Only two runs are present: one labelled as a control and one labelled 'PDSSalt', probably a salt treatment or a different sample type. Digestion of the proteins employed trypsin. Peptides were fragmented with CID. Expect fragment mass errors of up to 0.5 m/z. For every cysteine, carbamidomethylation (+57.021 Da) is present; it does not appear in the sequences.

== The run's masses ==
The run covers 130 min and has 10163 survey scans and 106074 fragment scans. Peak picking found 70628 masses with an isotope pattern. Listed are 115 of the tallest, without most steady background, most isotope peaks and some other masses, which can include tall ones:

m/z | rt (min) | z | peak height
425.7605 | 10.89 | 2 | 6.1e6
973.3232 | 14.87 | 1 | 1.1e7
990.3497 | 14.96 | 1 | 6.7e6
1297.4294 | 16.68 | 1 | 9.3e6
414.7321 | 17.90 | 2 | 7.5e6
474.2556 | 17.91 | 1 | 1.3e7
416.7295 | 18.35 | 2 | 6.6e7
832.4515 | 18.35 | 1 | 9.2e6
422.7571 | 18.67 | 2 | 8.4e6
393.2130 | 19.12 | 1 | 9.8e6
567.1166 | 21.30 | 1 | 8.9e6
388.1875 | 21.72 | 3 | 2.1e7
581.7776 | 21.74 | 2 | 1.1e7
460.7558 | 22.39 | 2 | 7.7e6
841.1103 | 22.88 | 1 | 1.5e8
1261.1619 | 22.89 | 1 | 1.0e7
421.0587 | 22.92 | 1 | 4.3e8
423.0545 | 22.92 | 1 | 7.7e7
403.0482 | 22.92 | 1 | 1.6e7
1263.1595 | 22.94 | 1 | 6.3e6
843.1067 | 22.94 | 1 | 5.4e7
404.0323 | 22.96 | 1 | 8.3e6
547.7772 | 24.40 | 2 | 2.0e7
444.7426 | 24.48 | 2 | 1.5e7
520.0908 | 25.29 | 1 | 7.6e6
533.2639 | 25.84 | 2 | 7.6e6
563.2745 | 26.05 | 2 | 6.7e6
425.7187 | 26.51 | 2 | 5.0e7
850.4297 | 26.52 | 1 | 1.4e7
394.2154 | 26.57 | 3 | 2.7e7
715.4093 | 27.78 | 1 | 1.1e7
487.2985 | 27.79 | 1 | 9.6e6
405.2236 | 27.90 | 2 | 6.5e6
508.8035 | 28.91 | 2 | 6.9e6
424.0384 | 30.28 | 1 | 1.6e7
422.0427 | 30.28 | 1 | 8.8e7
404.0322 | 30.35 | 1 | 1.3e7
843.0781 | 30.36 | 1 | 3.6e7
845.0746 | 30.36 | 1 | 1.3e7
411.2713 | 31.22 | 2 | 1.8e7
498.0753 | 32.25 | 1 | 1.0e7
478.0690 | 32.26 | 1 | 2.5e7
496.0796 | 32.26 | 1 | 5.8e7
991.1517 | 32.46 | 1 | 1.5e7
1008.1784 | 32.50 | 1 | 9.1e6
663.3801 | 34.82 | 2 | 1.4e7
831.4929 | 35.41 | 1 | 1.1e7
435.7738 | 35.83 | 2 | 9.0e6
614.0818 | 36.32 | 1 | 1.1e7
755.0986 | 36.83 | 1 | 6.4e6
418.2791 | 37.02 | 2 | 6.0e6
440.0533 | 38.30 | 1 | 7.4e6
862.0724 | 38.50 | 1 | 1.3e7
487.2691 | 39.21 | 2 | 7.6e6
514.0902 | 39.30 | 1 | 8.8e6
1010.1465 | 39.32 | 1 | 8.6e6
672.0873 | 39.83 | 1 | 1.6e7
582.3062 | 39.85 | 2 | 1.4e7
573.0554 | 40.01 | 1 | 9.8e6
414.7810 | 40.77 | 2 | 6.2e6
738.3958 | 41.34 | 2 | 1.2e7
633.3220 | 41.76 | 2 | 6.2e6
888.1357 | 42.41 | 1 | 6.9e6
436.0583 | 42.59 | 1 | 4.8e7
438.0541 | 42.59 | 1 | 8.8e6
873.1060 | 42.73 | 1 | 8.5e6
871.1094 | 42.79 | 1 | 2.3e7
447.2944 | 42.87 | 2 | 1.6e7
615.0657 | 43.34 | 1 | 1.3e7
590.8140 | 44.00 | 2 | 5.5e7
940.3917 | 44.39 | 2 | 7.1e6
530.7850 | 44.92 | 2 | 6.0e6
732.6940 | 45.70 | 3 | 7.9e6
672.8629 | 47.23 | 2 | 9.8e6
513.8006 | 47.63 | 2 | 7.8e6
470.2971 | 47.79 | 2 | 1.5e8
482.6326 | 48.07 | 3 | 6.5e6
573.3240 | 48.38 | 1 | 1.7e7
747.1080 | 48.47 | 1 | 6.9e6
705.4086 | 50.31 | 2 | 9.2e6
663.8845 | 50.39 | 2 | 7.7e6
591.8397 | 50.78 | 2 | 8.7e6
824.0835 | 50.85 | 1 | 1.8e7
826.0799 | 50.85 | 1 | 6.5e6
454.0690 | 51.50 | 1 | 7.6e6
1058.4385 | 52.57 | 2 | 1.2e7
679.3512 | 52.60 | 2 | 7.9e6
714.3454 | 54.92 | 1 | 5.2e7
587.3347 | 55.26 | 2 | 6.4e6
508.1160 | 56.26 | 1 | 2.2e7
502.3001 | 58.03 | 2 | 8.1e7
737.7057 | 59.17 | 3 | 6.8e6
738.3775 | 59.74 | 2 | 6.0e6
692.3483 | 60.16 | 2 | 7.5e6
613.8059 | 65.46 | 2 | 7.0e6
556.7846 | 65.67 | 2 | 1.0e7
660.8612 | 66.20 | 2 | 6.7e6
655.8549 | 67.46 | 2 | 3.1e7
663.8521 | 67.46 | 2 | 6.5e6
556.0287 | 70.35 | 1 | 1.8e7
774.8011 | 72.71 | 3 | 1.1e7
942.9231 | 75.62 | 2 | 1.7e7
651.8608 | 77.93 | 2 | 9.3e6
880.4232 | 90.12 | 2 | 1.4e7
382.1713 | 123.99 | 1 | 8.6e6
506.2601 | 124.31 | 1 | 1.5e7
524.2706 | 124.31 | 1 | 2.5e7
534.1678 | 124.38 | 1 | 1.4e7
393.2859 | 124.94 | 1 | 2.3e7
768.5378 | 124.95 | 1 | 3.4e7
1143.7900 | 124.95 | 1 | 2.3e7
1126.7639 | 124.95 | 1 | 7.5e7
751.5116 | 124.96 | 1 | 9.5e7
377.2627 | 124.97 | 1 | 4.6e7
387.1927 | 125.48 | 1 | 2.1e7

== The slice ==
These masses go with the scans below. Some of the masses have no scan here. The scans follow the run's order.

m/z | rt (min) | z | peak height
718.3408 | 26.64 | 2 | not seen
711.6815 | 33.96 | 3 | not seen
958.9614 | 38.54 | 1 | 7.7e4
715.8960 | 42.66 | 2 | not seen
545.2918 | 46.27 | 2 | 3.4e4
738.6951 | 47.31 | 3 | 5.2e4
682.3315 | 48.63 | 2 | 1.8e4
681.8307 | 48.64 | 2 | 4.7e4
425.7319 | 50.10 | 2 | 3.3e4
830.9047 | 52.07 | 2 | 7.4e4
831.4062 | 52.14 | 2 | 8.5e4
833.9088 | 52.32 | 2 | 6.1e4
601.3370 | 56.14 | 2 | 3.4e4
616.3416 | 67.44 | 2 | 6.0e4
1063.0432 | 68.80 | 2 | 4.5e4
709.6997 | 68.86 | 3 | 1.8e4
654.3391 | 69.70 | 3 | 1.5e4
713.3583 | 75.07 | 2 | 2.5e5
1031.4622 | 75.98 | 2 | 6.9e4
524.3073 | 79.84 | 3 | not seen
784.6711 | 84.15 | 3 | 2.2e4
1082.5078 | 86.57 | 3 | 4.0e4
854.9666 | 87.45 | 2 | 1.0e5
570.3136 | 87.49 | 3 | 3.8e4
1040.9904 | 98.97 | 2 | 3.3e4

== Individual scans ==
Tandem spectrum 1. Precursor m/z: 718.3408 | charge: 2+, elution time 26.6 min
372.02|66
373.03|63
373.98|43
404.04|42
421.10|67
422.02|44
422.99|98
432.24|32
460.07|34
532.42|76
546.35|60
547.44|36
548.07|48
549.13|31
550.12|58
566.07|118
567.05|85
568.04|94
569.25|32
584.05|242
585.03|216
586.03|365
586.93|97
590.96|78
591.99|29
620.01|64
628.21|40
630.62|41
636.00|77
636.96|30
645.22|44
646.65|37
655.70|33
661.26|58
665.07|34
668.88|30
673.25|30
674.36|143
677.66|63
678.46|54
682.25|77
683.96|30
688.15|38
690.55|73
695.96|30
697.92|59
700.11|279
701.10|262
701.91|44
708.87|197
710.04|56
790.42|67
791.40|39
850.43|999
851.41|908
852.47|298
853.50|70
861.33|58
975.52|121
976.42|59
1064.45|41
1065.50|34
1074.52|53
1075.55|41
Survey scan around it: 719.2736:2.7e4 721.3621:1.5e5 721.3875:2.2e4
Fragment assignments:
mz,ion
661.26,y6
790.42,y7
975.52,y9
674.36,y13++
460.07,b5
645.22,b7
628.21,b7-NH3
546.35,a6
708.87,prec-H2O++
791.40,y7 iso1
976.42,y9 iso1
Interpretation: SSGEVNAENDVVSK via the M+1 peak
Confidence: 0.90
Alternatives: none close

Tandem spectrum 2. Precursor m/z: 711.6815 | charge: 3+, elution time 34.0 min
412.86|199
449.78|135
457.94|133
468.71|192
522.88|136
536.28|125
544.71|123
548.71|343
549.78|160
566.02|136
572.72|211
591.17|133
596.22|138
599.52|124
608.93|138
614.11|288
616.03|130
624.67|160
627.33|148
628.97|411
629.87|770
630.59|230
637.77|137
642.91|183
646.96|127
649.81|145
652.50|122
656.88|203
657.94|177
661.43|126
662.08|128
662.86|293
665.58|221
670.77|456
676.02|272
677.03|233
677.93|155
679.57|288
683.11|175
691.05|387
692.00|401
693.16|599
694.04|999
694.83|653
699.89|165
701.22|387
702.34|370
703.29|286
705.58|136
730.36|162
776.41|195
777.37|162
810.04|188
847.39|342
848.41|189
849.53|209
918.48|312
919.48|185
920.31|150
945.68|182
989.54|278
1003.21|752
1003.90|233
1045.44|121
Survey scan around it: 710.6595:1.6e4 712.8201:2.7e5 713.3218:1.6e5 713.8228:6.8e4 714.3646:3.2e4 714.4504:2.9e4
Fragment assignments:
mz,ion
776.41,y7
847.39,y8
918.48,y9
989.54,y10
544.71,y11++
810.04,y16++
945.68,y19++
1003.21,y20++
1045.44,b10
572.72,b11++
679.57,b14++
848.41,y8 iso1
919.48,y9 iso1
Interpretation: KDAAEGQESEVAAAATEEAKK
Confidence: 0.99
Alternatives: none close

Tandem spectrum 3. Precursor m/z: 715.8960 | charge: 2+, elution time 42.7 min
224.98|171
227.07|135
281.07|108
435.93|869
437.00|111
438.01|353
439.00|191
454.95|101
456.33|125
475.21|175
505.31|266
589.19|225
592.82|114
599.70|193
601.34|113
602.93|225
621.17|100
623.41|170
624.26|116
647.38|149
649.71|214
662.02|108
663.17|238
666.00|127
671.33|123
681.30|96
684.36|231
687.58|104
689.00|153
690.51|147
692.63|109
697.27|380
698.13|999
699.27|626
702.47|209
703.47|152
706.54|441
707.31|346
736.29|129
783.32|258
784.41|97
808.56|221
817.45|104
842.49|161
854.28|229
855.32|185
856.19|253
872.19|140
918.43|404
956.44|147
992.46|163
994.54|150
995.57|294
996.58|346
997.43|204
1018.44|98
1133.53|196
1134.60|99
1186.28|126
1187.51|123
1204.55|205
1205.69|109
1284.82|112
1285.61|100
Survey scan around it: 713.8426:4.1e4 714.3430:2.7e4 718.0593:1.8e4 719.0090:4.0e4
Fragment assignments:
mz,ion
475.21,y4
589.19,y5
702.47,y6
918.43,y8
1133.53,y10
1204.55,y11
602.93,y11++
227.07,b2
842.49,b8
956.44,b9
684.36,y6-H2O
706.54,prec-H2O++
1134.60,y10 iso1
1205.69,y11 iso1
Interpretation: LLASQSEINSLQK
Confidence: 0.99
Alternatives: none close

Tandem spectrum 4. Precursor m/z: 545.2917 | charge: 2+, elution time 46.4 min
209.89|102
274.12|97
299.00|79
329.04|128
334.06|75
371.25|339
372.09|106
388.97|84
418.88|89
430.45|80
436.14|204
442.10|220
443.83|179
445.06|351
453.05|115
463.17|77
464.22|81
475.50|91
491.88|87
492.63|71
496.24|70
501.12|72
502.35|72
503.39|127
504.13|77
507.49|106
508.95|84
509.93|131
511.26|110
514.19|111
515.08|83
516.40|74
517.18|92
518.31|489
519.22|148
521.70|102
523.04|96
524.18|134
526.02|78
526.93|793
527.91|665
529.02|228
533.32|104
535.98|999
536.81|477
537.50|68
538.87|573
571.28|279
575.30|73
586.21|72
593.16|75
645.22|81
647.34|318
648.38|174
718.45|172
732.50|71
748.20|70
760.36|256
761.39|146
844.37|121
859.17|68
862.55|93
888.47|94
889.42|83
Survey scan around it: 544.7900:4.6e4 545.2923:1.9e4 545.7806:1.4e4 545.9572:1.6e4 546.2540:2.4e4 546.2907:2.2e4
Fragment assignments:
mz,ion
274.12,y2
371.25,y3
518.31,y4
647.34,y5
760.36,y6
888.47,y7
445.06,y7++
329.04,b3
442.10,b4
571.28,b5
718.45,b6
535.98,prec-H2O++
372.09,y3 iso1
519.22,y4 iso1
648.38,y5 iso1
761.39,y6 iso1
Interpretation: AEQIEFPVR via the M+1 peak
Confidence: 0.99
Alternatives: none close

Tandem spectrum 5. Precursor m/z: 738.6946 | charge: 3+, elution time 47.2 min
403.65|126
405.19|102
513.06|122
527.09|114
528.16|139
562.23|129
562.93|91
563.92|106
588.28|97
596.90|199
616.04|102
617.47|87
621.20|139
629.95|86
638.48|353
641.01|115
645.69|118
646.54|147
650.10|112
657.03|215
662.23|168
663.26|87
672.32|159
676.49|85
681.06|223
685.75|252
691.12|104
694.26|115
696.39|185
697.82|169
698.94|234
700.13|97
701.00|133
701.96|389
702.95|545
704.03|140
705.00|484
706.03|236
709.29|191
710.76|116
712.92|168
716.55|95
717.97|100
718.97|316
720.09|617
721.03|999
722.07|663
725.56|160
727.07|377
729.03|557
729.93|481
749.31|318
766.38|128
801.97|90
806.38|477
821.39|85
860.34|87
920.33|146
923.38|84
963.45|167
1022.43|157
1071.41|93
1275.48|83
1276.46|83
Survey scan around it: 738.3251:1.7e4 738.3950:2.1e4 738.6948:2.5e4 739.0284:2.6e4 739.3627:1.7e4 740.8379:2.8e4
Fragment assignments:
mz,ion
709.29,y6
806.38,y7
596.90,y11++
646.54,y12++
696.39,b6
923.38,b9
1022.43,b10
562.23,b11++
705.00,b14++
920.33,y8 or b18++
Interpretation: ANMHELGLGVTGNNPNYGTVR
Confidence: 0.85
Alternatives: none close

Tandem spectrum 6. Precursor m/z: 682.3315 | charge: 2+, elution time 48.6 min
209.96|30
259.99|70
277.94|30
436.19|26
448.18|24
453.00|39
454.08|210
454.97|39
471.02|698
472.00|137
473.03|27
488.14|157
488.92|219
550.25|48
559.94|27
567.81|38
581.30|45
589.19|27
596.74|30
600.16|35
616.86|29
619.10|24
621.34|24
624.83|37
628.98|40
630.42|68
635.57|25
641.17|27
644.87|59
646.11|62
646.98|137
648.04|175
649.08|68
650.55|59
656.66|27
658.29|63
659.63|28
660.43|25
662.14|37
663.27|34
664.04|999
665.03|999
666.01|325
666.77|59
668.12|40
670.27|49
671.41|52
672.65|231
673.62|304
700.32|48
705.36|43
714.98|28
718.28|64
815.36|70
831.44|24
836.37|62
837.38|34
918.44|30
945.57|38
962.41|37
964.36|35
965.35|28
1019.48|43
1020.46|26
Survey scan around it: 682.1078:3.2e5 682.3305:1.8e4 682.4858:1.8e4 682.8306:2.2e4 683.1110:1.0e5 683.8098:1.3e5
Fragment assignments:
mz,ion
448.18,y4
648.04,y6
705.36,y7
836.37,y8
964.36,y9
658.29,b6
672.65,prec-H2O++
673.62,prec-NH3++
649.08,y6 iso1
837.38,y8 iso1
Interpretation: AVDLQMGSIADDK via the M+1 peak
Confidence: 0.55
Alternatives: none close

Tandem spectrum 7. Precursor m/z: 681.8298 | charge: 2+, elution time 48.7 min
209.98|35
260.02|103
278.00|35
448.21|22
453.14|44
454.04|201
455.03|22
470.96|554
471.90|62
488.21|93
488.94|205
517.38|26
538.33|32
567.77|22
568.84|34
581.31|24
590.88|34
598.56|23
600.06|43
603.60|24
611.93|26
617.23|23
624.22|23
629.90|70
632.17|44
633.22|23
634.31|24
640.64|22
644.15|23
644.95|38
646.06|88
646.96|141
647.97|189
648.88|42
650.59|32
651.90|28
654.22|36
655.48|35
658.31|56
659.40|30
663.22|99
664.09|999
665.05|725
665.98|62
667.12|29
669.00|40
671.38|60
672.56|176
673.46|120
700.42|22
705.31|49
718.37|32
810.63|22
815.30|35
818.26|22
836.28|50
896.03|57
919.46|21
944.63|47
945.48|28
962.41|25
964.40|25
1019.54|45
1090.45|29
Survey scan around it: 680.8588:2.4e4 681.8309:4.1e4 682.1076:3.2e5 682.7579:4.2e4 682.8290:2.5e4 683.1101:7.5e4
Fragment assignments:
mz,ion
448.21,y4
647.97,y6
705.31,y7
836.28,y8
964.40,y9
646.06,y12++
658.31,b6
818.26,y8-H2O
672.56,prec-H2O++
648.88,y6 iso1
659.40,b6 iso1
Interpretation: AVDLQMGSIADDK
Confidence: 0.90
Alternatives: none close

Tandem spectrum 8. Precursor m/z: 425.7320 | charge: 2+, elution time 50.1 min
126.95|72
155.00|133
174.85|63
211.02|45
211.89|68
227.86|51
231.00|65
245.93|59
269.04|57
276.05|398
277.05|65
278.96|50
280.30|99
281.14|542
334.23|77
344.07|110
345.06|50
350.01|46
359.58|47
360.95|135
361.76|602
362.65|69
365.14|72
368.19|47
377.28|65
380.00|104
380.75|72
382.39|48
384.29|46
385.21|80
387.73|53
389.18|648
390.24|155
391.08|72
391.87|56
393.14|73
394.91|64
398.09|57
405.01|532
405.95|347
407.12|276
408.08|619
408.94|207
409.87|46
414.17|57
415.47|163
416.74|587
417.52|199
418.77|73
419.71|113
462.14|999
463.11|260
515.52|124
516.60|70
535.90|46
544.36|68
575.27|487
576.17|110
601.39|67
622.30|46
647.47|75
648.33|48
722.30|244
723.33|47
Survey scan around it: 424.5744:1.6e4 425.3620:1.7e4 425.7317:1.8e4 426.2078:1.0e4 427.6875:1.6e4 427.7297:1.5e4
Fragment assignments:
mz,ion
462.14,y3
575.27,y4
722.30,y5
361.76,y5++
389.18,b4
276.05,y2 or b3
416.74,prec-H2O++
390.24,b4 iso1
463.11,y3 iso1
576.17,y4 iso1
723.33,y5 iso1
Interpretation: GAFLWTR
Confidence: 0.40
Alternatives: none close

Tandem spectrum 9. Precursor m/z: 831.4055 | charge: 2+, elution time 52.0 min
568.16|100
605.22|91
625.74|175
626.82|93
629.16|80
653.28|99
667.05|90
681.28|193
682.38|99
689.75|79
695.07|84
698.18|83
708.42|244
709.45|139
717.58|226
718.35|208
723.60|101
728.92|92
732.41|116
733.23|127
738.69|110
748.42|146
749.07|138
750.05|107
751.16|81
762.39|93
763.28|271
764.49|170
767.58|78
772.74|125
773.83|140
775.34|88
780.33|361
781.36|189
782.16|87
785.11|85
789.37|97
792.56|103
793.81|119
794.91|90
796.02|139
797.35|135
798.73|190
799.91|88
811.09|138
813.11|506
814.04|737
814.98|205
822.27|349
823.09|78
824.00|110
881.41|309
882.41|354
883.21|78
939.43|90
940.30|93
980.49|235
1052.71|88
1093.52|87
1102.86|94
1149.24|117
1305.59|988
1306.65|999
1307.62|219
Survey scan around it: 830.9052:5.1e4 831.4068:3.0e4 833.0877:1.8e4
Fragment assignments:
mz,ion
881.41,y7
980.49,y8
1093.52,y9
1305.59,y11
568.16,b6
681.28,b7
780.33,b8
762.39,b8-H2O
763.28,b8-NH3
822.27,prec-H2O++
682.38,b7 iso1
781.36,b8 iso1
1306.65,y11 iso1
Interpretation: AGVQPDIVSCNEMLK via the M+1 peak
Confidence: 0.99
Alternatives: none close

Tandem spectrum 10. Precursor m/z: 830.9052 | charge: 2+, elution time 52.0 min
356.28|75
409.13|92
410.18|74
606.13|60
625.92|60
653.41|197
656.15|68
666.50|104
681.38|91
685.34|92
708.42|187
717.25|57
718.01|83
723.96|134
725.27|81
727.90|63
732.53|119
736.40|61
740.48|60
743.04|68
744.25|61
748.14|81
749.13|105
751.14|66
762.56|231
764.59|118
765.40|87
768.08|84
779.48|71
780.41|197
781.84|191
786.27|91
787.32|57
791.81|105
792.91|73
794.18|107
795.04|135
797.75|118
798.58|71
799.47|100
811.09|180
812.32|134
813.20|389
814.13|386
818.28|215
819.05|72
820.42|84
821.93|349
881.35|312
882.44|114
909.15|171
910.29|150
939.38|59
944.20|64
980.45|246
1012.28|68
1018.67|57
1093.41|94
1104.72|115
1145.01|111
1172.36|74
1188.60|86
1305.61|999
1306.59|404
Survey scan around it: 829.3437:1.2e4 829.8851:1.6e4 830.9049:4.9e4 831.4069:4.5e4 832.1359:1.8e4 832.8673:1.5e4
Fragment assignments:
mz,ion
794.18,y6
881.35,y7
980.45,y8
1093.41,y9
1305.61,y11
717.25,y12++
356.28,b4
681.38,b7
780.41,b8
762.56,b8-H2O
653.41,y11++ or a7
821.93,prec-H2O++
882.44,y7 iso1
1306.59,y11 iso1
Interpretation: AGVQPDIVSCNEMLK
Confidence: 0.99
Alternatives: none close

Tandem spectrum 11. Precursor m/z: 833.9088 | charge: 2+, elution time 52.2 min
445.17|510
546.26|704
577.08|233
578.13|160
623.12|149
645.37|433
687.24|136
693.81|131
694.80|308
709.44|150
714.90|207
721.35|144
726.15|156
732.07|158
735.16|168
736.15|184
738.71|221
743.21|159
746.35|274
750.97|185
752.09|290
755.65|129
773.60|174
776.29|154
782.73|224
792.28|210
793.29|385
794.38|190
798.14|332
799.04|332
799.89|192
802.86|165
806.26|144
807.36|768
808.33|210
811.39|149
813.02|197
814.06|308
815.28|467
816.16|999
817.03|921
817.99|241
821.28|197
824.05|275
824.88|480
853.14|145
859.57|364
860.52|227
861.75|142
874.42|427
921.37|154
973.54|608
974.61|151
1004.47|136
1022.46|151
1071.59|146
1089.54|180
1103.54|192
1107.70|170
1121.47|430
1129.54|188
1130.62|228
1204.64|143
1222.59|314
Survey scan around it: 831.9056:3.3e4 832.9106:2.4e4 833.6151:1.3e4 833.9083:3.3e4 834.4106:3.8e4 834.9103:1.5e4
Fragment assignments:
mz,ion
445.17,y4
546.26,y5
645.37,y6
746.35,y7
874.42,y8
973.54,y9
1129.54,y11
694.80,y13++
793.29,b7
921.37,b8
1022.46,b9
1121.47,b10
1222.59,b11
577.08,b5-H2O
1004.47,b9-H2O
1103.54,b10-H2O
824.88,prec-H2O++
794.38,b7 iso1
974.61,y9 iso1
Interpretation: YDVCGVVQTVTPNSK
Confidence: 0.99
Alternatives: none close

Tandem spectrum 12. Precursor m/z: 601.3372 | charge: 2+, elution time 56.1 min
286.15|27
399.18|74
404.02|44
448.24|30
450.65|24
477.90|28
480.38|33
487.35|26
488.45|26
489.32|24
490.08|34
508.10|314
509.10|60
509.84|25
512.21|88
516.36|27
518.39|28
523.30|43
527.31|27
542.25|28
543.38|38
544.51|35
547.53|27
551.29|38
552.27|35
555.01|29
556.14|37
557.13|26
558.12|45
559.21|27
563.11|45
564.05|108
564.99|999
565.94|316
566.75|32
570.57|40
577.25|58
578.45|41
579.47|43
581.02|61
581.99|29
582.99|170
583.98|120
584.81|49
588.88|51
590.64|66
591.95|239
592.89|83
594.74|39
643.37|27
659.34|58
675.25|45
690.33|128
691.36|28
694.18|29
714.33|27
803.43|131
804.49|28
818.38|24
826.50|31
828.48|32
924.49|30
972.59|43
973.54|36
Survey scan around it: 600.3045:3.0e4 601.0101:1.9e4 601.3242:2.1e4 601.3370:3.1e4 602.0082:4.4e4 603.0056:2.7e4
Fragment assignments:
mz,ion
448.24,y4
577.25,y5
690.33,y6
803.43,y7
286.15,b3
399.18,b4
512.21,b5
591.95,prec-H2O++
691.36,y6 iso1
804.49,y7 iso1
Interpretation: IGDILLEEATK
Confidence: 0.99
Alternatives: none close

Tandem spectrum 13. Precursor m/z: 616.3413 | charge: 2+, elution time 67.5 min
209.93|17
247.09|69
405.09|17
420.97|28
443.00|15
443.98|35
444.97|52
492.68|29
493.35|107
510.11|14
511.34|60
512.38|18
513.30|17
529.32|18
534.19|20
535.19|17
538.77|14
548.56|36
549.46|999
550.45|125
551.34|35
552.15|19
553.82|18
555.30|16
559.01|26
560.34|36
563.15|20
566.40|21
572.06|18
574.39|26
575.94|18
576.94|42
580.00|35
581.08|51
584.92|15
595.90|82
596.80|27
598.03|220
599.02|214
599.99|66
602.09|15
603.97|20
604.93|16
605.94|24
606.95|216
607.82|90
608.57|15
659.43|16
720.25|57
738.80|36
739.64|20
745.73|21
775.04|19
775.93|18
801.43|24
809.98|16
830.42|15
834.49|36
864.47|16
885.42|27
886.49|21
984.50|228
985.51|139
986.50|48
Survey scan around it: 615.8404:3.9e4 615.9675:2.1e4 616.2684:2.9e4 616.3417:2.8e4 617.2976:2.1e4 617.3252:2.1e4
Fragment assignments:
mz,ion
247.09,y2
720.25,y6
834.49,y7
511.34,b5
885.42,b8
984.50,b9
493.35,b5-H2O
606.95,prec-H2O++
512.38,b5 iso1
985.51,b9 iso1
Interpretation: ILAVNPNYVID via the M+1 peak
Confidence: 0.99
Alternatives: none close

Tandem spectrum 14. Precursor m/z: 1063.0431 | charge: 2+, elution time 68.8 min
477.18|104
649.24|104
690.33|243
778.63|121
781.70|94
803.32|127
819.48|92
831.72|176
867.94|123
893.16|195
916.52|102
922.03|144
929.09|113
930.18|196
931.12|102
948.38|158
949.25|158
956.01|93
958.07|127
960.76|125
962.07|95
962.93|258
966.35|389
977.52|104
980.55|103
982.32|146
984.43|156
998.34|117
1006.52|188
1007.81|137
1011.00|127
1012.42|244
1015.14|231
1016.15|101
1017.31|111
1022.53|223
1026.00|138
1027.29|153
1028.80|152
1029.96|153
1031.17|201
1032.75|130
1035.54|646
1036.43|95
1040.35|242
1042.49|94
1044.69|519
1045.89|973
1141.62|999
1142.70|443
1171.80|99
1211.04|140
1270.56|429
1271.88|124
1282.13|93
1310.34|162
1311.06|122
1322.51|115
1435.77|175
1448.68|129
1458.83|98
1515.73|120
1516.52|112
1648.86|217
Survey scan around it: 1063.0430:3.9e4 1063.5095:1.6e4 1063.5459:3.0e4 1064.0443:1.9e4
Fragment assignments:
mz,ion
477.18,y5
690.33,y7
803.32,y8
916.52,y9
1044.69,y10
1141.62,y11
1270.56,y12
1458.83,y14
1515.73,y15
984.43,b9
1322.51,b12
1435.77,b13
1648.86,b15
649.24,b6-H2O
966.35,b9-H2O
1142.70,y11 iso1
Interpretation: TVYVFGSTEPQLLNVGGESK
Confidence: 0.99
Alternatives: none close

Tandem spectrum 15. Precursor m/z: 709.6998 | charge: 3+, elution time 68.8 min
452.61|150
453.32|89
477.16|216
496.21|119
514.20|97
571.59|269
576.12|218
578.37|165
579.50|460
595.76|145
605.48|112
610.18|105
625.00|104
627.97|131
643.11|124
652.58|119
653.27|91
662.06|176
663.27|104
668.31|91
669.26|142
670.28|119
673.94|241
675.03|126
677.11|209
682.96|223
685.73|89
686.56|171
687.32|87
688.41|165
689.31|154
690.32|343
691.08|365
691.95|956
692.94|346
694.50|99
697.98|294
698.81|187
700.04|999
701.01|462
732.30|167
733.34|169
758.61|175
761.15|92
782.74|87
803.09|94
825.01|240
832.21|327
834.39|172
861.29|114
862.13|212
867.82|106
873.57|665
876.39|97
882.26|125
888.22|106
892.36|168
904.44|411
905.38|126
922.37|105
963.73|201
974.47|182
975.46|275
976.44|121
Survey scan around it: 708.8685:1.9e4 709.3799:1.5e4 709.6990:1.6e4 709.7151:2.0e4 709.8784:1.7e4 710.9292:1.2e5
Fragment assignments:
mz,ion
477.16,y5
576.12,y6
690.32,y7
571.59,y11++
686.56,y13++
758.61,y15++
832.21,y16++
610.18,b5
605.48,b11++
662.06,b12++
825.01,b15++
Interpretation: TVYVFGSTEPQLLNVGGESK via the M+2 peak
Confidence: 0.70
Alternatives: none close

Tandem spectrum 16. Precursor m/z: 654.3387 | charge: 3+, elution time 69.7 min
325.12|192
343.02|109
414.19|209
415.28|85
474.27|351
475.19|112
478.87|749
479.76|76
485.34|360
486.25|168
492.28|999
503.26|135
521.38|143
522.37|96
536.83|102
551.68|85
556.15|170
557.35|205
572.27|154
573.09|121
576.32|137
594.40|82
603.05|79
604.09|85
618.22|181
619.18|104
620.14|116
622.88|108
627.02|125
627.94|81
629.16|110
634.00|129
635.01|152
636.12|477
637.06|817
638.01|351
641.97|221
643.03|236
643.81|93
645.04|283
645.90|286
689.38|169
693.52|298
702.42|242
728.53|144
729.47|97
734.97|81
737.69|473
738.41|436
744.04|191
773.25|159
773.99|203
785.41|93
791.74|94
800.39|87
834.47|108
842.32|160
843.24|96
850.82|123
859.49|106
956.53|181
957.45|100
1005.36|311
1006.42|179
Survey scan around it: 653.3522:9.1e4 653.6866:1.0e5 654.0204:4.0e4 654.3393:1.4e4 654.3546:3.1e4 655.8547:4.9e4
Fragment assignments:
mz,ion
576.32,y6
689.38,y7
859.49,y9
956.53,y10
478.87,y10++
842.32,b7
1005.36,b8
503.26,b8++
637.06,b11++
693.52,b12++
744.04,b13++
800.39,b14++
843.24,b7 iso1
957.45,y10 iso1
1006.42,b8 iso1
Interpretation: DHVVFEDYPGLITITGGK
Confidence: 0.99
Alternatives: none close

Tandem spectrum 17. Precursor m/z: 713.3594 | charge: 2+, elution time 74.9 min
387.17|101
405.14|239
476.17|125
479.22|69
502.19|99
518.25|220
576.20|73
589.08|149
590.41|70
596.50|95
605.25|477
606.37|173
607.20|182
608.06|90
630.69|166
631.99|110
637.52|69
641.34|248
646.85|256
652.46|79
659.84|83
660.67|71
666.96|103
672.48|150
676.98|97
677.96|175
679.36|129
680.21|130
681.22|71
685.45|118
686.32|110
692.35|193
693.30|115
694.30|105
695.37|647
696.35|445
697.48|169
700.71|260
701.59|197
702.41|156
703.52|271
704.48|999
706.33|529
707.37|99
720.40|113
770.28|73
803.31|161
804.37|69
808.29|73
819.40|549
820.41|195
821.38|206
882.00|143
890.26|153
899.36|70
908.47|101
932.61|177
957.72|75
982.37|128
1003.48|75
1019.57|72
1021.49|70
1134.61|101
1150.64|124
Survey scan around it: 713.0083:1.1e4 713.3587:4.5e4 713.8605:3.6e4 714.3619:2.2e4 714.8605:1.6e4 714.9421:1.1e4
Fragment assignments:
mz,ion
405.14,y3
518.25,y4
605.25,y5
706.33,y6
819.40,y7
932.61,y8
1019.57,y9
1134.61,y10
641.34,y11++
607.20,b6
720.40,b7
821.38,b8
908.47,b9
1021.49,b10
1150.64,b11
387.17,y3-H2O
476.17,b5-H2O
803.31,b8-H2O
1003.48,b10-H2O
692.35,a7
704.48,prec-H2O++
606.37,y5 iso1
608.06,b6 iso1
707.37,y6 iso1
820.41,y7 iso1
Interpretation: GSFDSLLTSLEEK
Confidence: 0.99
Alternatives: none close

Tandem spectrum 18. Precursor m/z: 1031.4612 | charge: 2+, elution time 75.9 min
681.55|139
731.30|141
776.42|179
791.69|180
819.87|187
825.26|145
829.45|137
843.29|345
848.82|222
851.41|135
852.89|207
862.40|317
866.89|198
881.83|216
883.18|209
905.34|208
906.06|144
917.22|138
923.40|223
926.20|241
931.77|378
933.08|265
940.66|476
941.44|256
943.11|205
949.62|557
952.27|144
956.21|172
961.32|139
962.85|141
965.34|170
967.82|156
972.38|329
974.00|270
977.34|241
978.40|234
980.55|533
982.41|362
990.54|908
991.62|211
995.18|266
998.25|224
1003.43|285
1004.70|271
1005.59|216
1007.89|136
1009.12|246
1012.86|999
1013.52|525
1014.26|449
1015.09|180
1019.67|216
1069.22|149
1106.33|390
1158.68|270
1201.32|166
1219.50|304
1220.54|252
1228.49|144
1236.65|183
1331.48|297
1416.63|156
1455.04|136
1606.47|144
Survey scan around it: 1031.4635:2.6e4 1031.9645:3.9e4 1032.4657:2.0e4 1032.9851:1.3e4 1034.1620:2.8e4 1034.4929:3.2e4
Fragment assignments:
mz,ion
731.30,y7
862.40,y8
977.34,y9
1106.33,y10
1219.50,y11
843.29,b8
1331.48,b12
825.26,b8-H2O
1220.54,y11 iso1
Interpretation: SAGQLEQEIEDMGGHLNAY
Confidence: 0.99
Alternatives: none close

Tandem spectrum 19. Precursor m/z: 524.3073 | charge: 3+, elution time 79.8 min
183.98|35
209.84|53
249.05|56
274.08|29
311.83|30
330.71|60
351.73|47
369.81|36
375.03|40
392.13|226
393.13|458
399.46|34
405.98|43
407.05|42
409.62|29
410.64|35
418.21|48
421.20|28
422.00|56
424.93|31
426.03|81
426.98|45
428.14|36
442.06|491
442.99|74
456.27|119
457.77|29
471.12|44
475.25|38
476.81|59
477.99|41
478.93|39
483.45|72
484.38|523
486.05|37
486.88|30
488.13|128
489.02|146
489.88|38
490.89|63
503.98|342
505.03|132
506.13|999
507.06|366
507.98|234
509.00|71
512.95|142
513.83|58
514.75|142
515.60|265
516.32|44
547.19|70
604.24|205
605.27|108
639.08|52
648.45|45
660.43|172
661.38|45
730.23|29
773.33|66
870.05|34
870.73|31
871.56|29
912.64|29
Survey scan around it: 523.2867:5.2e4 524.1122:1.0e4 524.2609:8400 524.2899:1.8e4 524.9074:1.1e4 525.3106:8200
Fragment assignments:
mz,ion
547.19,y5
660.43,y6
773.33,y7
484.38,y9++
405.98,b3
604.24,b5
456.27,b8++
512.95,b9++
503.98,b9-H2O++
249.05,a2
605.27,b5 iso1
661.38,y6 iso1
Interpretation: LYEVVPPILTELGK
Confidence: 0.99
Alternatives: none close

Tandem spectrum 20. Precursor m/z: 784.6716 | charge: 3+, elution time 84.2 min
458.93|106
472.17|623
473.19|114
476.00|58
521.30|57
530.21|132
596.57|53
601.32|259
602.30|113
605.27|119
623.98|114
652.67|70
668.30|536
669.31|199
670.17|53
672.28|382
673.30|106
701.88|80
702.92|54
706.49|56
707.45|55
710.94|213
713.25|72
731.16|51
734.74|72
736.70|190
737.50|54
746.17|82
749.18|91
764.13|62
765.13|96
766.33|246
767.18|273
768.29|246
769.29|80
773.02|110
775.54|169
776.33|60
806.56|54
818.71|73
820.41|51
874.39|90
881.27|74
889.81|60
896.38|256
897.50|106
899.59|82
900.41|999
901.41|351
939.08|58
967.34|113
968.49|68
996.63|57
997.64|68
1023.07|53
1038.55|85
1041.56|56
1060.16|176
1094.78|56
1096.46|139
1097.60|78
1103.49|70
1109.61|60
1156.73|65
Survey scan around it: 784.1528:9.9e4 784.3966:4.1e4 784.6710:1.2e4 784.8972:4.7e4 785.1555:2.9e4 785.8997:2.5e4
Fragment assignments:
mz,ion
605.27,y5
996.63,y8
736.70,b11++
874.39,b13++
939.08,b14++
1060.16,b16++
1103.49,b17++
900.41,b7-NH3
901.41,b7-NH3 iso1
Interpretation: MQEHFEDFYEDIYEELSK
Confidence: 0.99
Alternatives: none close

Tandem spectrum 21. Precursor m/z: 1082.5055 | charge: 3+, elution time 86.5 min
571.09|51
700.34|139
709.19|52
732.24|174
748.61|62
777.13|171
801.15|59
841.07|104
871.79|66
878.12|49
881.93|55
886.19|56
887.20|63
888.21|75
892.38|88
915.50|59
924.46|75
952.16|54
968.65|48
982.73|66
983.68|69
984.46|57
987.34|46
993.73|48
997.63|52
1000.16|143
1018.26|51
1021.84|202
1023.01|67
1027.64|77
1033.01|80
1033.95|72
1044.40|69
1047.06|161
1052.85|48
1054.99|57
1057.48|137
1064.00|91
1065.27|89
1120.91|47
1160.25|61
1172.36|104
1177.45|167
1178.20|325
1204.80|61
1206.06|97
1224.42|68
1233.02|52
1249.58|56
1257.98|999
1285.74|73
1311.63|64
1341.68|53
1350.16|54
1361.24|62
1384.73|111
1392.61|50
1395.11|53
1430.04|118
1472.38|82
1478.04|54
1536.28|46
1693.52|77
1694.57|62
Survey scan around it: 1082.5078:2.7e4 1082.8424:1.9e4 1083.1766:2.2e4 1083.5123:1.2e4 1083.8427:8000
Fragment assignments:
mz,ion
700.34,y6
1057.48,y9
1172.36,y10
1285.74,y11
777.13,y14++
841.07,y15++
1021.84,y18++
1177.45,y21++
1257.98,y22++
732.24,b7
892.38,b8
1693.52,b15
1430.04,b26++
1536.28,b28++
1694.57,b15 iso1
Interpretation: DGMDEAICPVDSFQQGPILDDEINQAIVR
Confidence: 0.90
Alternatives: none close

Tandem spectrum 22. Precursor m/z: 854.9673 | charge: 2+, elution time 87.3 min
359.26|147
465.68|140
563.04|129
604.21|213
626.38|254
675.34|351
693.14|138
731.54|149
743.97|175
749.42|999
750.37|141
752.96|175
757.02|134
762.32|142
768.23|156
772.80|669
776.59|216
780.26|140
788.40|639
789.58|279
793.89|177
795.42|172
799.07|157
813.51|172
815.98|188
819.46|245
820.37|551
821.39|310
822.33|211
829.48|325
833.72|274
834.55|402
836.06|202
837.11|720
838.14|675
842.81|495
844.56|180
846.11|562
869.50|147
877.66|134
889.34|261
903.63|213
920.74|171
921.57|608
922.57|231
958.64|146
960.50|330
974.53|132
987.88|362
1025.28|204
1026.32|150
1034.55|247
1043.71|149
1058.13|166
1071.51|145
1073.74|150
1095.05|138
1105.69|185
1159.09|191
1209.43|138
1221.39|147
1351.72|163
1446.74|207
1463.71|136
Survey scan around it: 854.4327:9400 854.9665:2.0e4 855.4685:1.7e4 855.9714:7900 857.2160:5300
Fragment assignments:
mz,ion
359.26,y3
749.42,y6
820.37,y7
921.57,y8
1034.55,y9
1105.69,y10
604.21,b5
675.34,b6
788.40,b7
889.34,b8
960.50,b9
1463.71,b13
1071.51,b10-H2O
1446.74,b13-NH3
846.11,prec-H2O++
750.37,y6 iso1
789.58,b7 iso1
821.39,y7 iso1
922.57,y8 iso1
Interpretation: LDYVLALTAENFLAR
Confidence: 0.99
Alternatives: none close

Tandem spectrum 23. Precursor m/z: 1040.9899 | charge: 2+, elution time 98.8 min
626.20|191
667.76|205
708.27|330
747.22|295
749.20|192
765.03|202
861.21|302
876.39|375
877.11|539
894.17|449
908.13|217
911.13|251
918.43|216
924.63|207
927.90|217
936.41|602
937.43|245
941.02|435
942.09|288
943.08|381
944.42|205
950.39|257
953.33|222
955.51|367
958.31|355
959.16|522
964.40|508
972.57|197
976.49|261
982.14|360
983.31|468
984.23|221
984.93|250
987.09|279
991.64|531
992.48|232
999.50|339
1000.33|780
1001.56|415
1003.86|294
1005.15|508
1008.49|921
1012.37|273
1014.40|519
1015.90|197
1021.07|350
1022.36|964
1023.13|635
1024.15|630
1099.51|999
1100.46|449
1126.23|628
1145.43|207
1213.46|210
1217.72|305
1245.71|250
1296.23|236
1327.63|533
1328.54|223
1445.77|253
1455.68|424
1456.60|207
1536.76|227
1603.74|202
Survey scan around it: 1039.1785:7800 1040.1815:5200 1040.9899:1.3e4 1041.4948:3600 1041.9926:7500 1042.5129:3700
Fragment assignments:
mz,ion
708.27,y6
936.41,y8
1099.51,y9
1327.63,y11
1455.68,y12
976.49,y16++
626.20,b5
1145.43,b9
918.43,y8-H2O
964.40,b8-H2O
937.43,y8 iso1
1100.46,y9 iso1
1328.54,y11 iso1
1456.60,y12 iso1
Interpretation: EFDSFQDIYDLYDGLLK
Confidence: 0.90
Alternatives: none close

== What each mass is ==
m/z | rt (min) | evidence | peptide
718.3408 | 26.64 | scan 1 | SSGEVNAENDVVSK via the M+1 peak
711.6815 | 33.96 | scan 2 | KDAAEGQESEVAAAATEEAKK
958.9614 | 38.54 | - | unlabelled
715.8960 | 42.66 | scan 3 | LLASQSEINSLQK
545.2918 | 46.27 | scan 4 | AEQIEFPVR via the M+1 peak
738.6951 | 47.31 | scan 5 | ANMHELGLGVTGNNPNYGTVR
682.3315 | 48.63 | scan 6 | AVDLQMGSIADDK via the M+1 peak (uncertain)
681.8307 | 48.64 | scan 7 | AVDLQMGSIADDK
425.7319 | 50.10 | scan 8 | GAFLWTR (only a guess)
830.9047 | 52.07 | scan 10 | AGVQPDIVSCNEMLK
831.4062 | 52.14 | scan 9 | AGVQPDIVSCNEMLK via the M+1 peak
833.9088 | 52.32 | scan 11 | YDVCGVVQTVTPNSK
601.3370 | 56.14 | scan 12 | IGDILLEEATK
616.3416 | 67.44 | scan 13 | ILAVNPNYVID via the M+1 peak
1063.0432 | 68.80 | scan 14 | TVYVFGSTEPQLLNVGGESK
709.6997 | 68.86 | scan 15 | TVYVFGSTEPQLLNVGGESK via the M+2 peak (uncertain)
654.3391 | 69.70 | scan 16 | DHVVFEDYPGLITITGGK
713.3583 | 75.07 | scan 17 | GSFDSLLTSLEEK
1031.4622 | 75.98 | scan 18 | SAGQLEQEIEDMGGHLNAY
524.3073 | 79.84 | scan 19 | LYEVVPPILTELGK
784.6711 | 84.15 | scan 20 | MQEHFEDFYEDIYEELSK
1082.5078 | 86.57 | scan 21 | DGMDEAICPVDSFQQGPILDDEINQAIVR
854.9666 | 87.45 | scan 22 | LDYVLALTAENFLAR
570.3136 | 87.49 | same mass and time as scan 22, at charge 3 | LDYVLALTAENFLAR
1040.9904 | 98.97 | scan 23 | EFDSFQDIYDLYDGLLK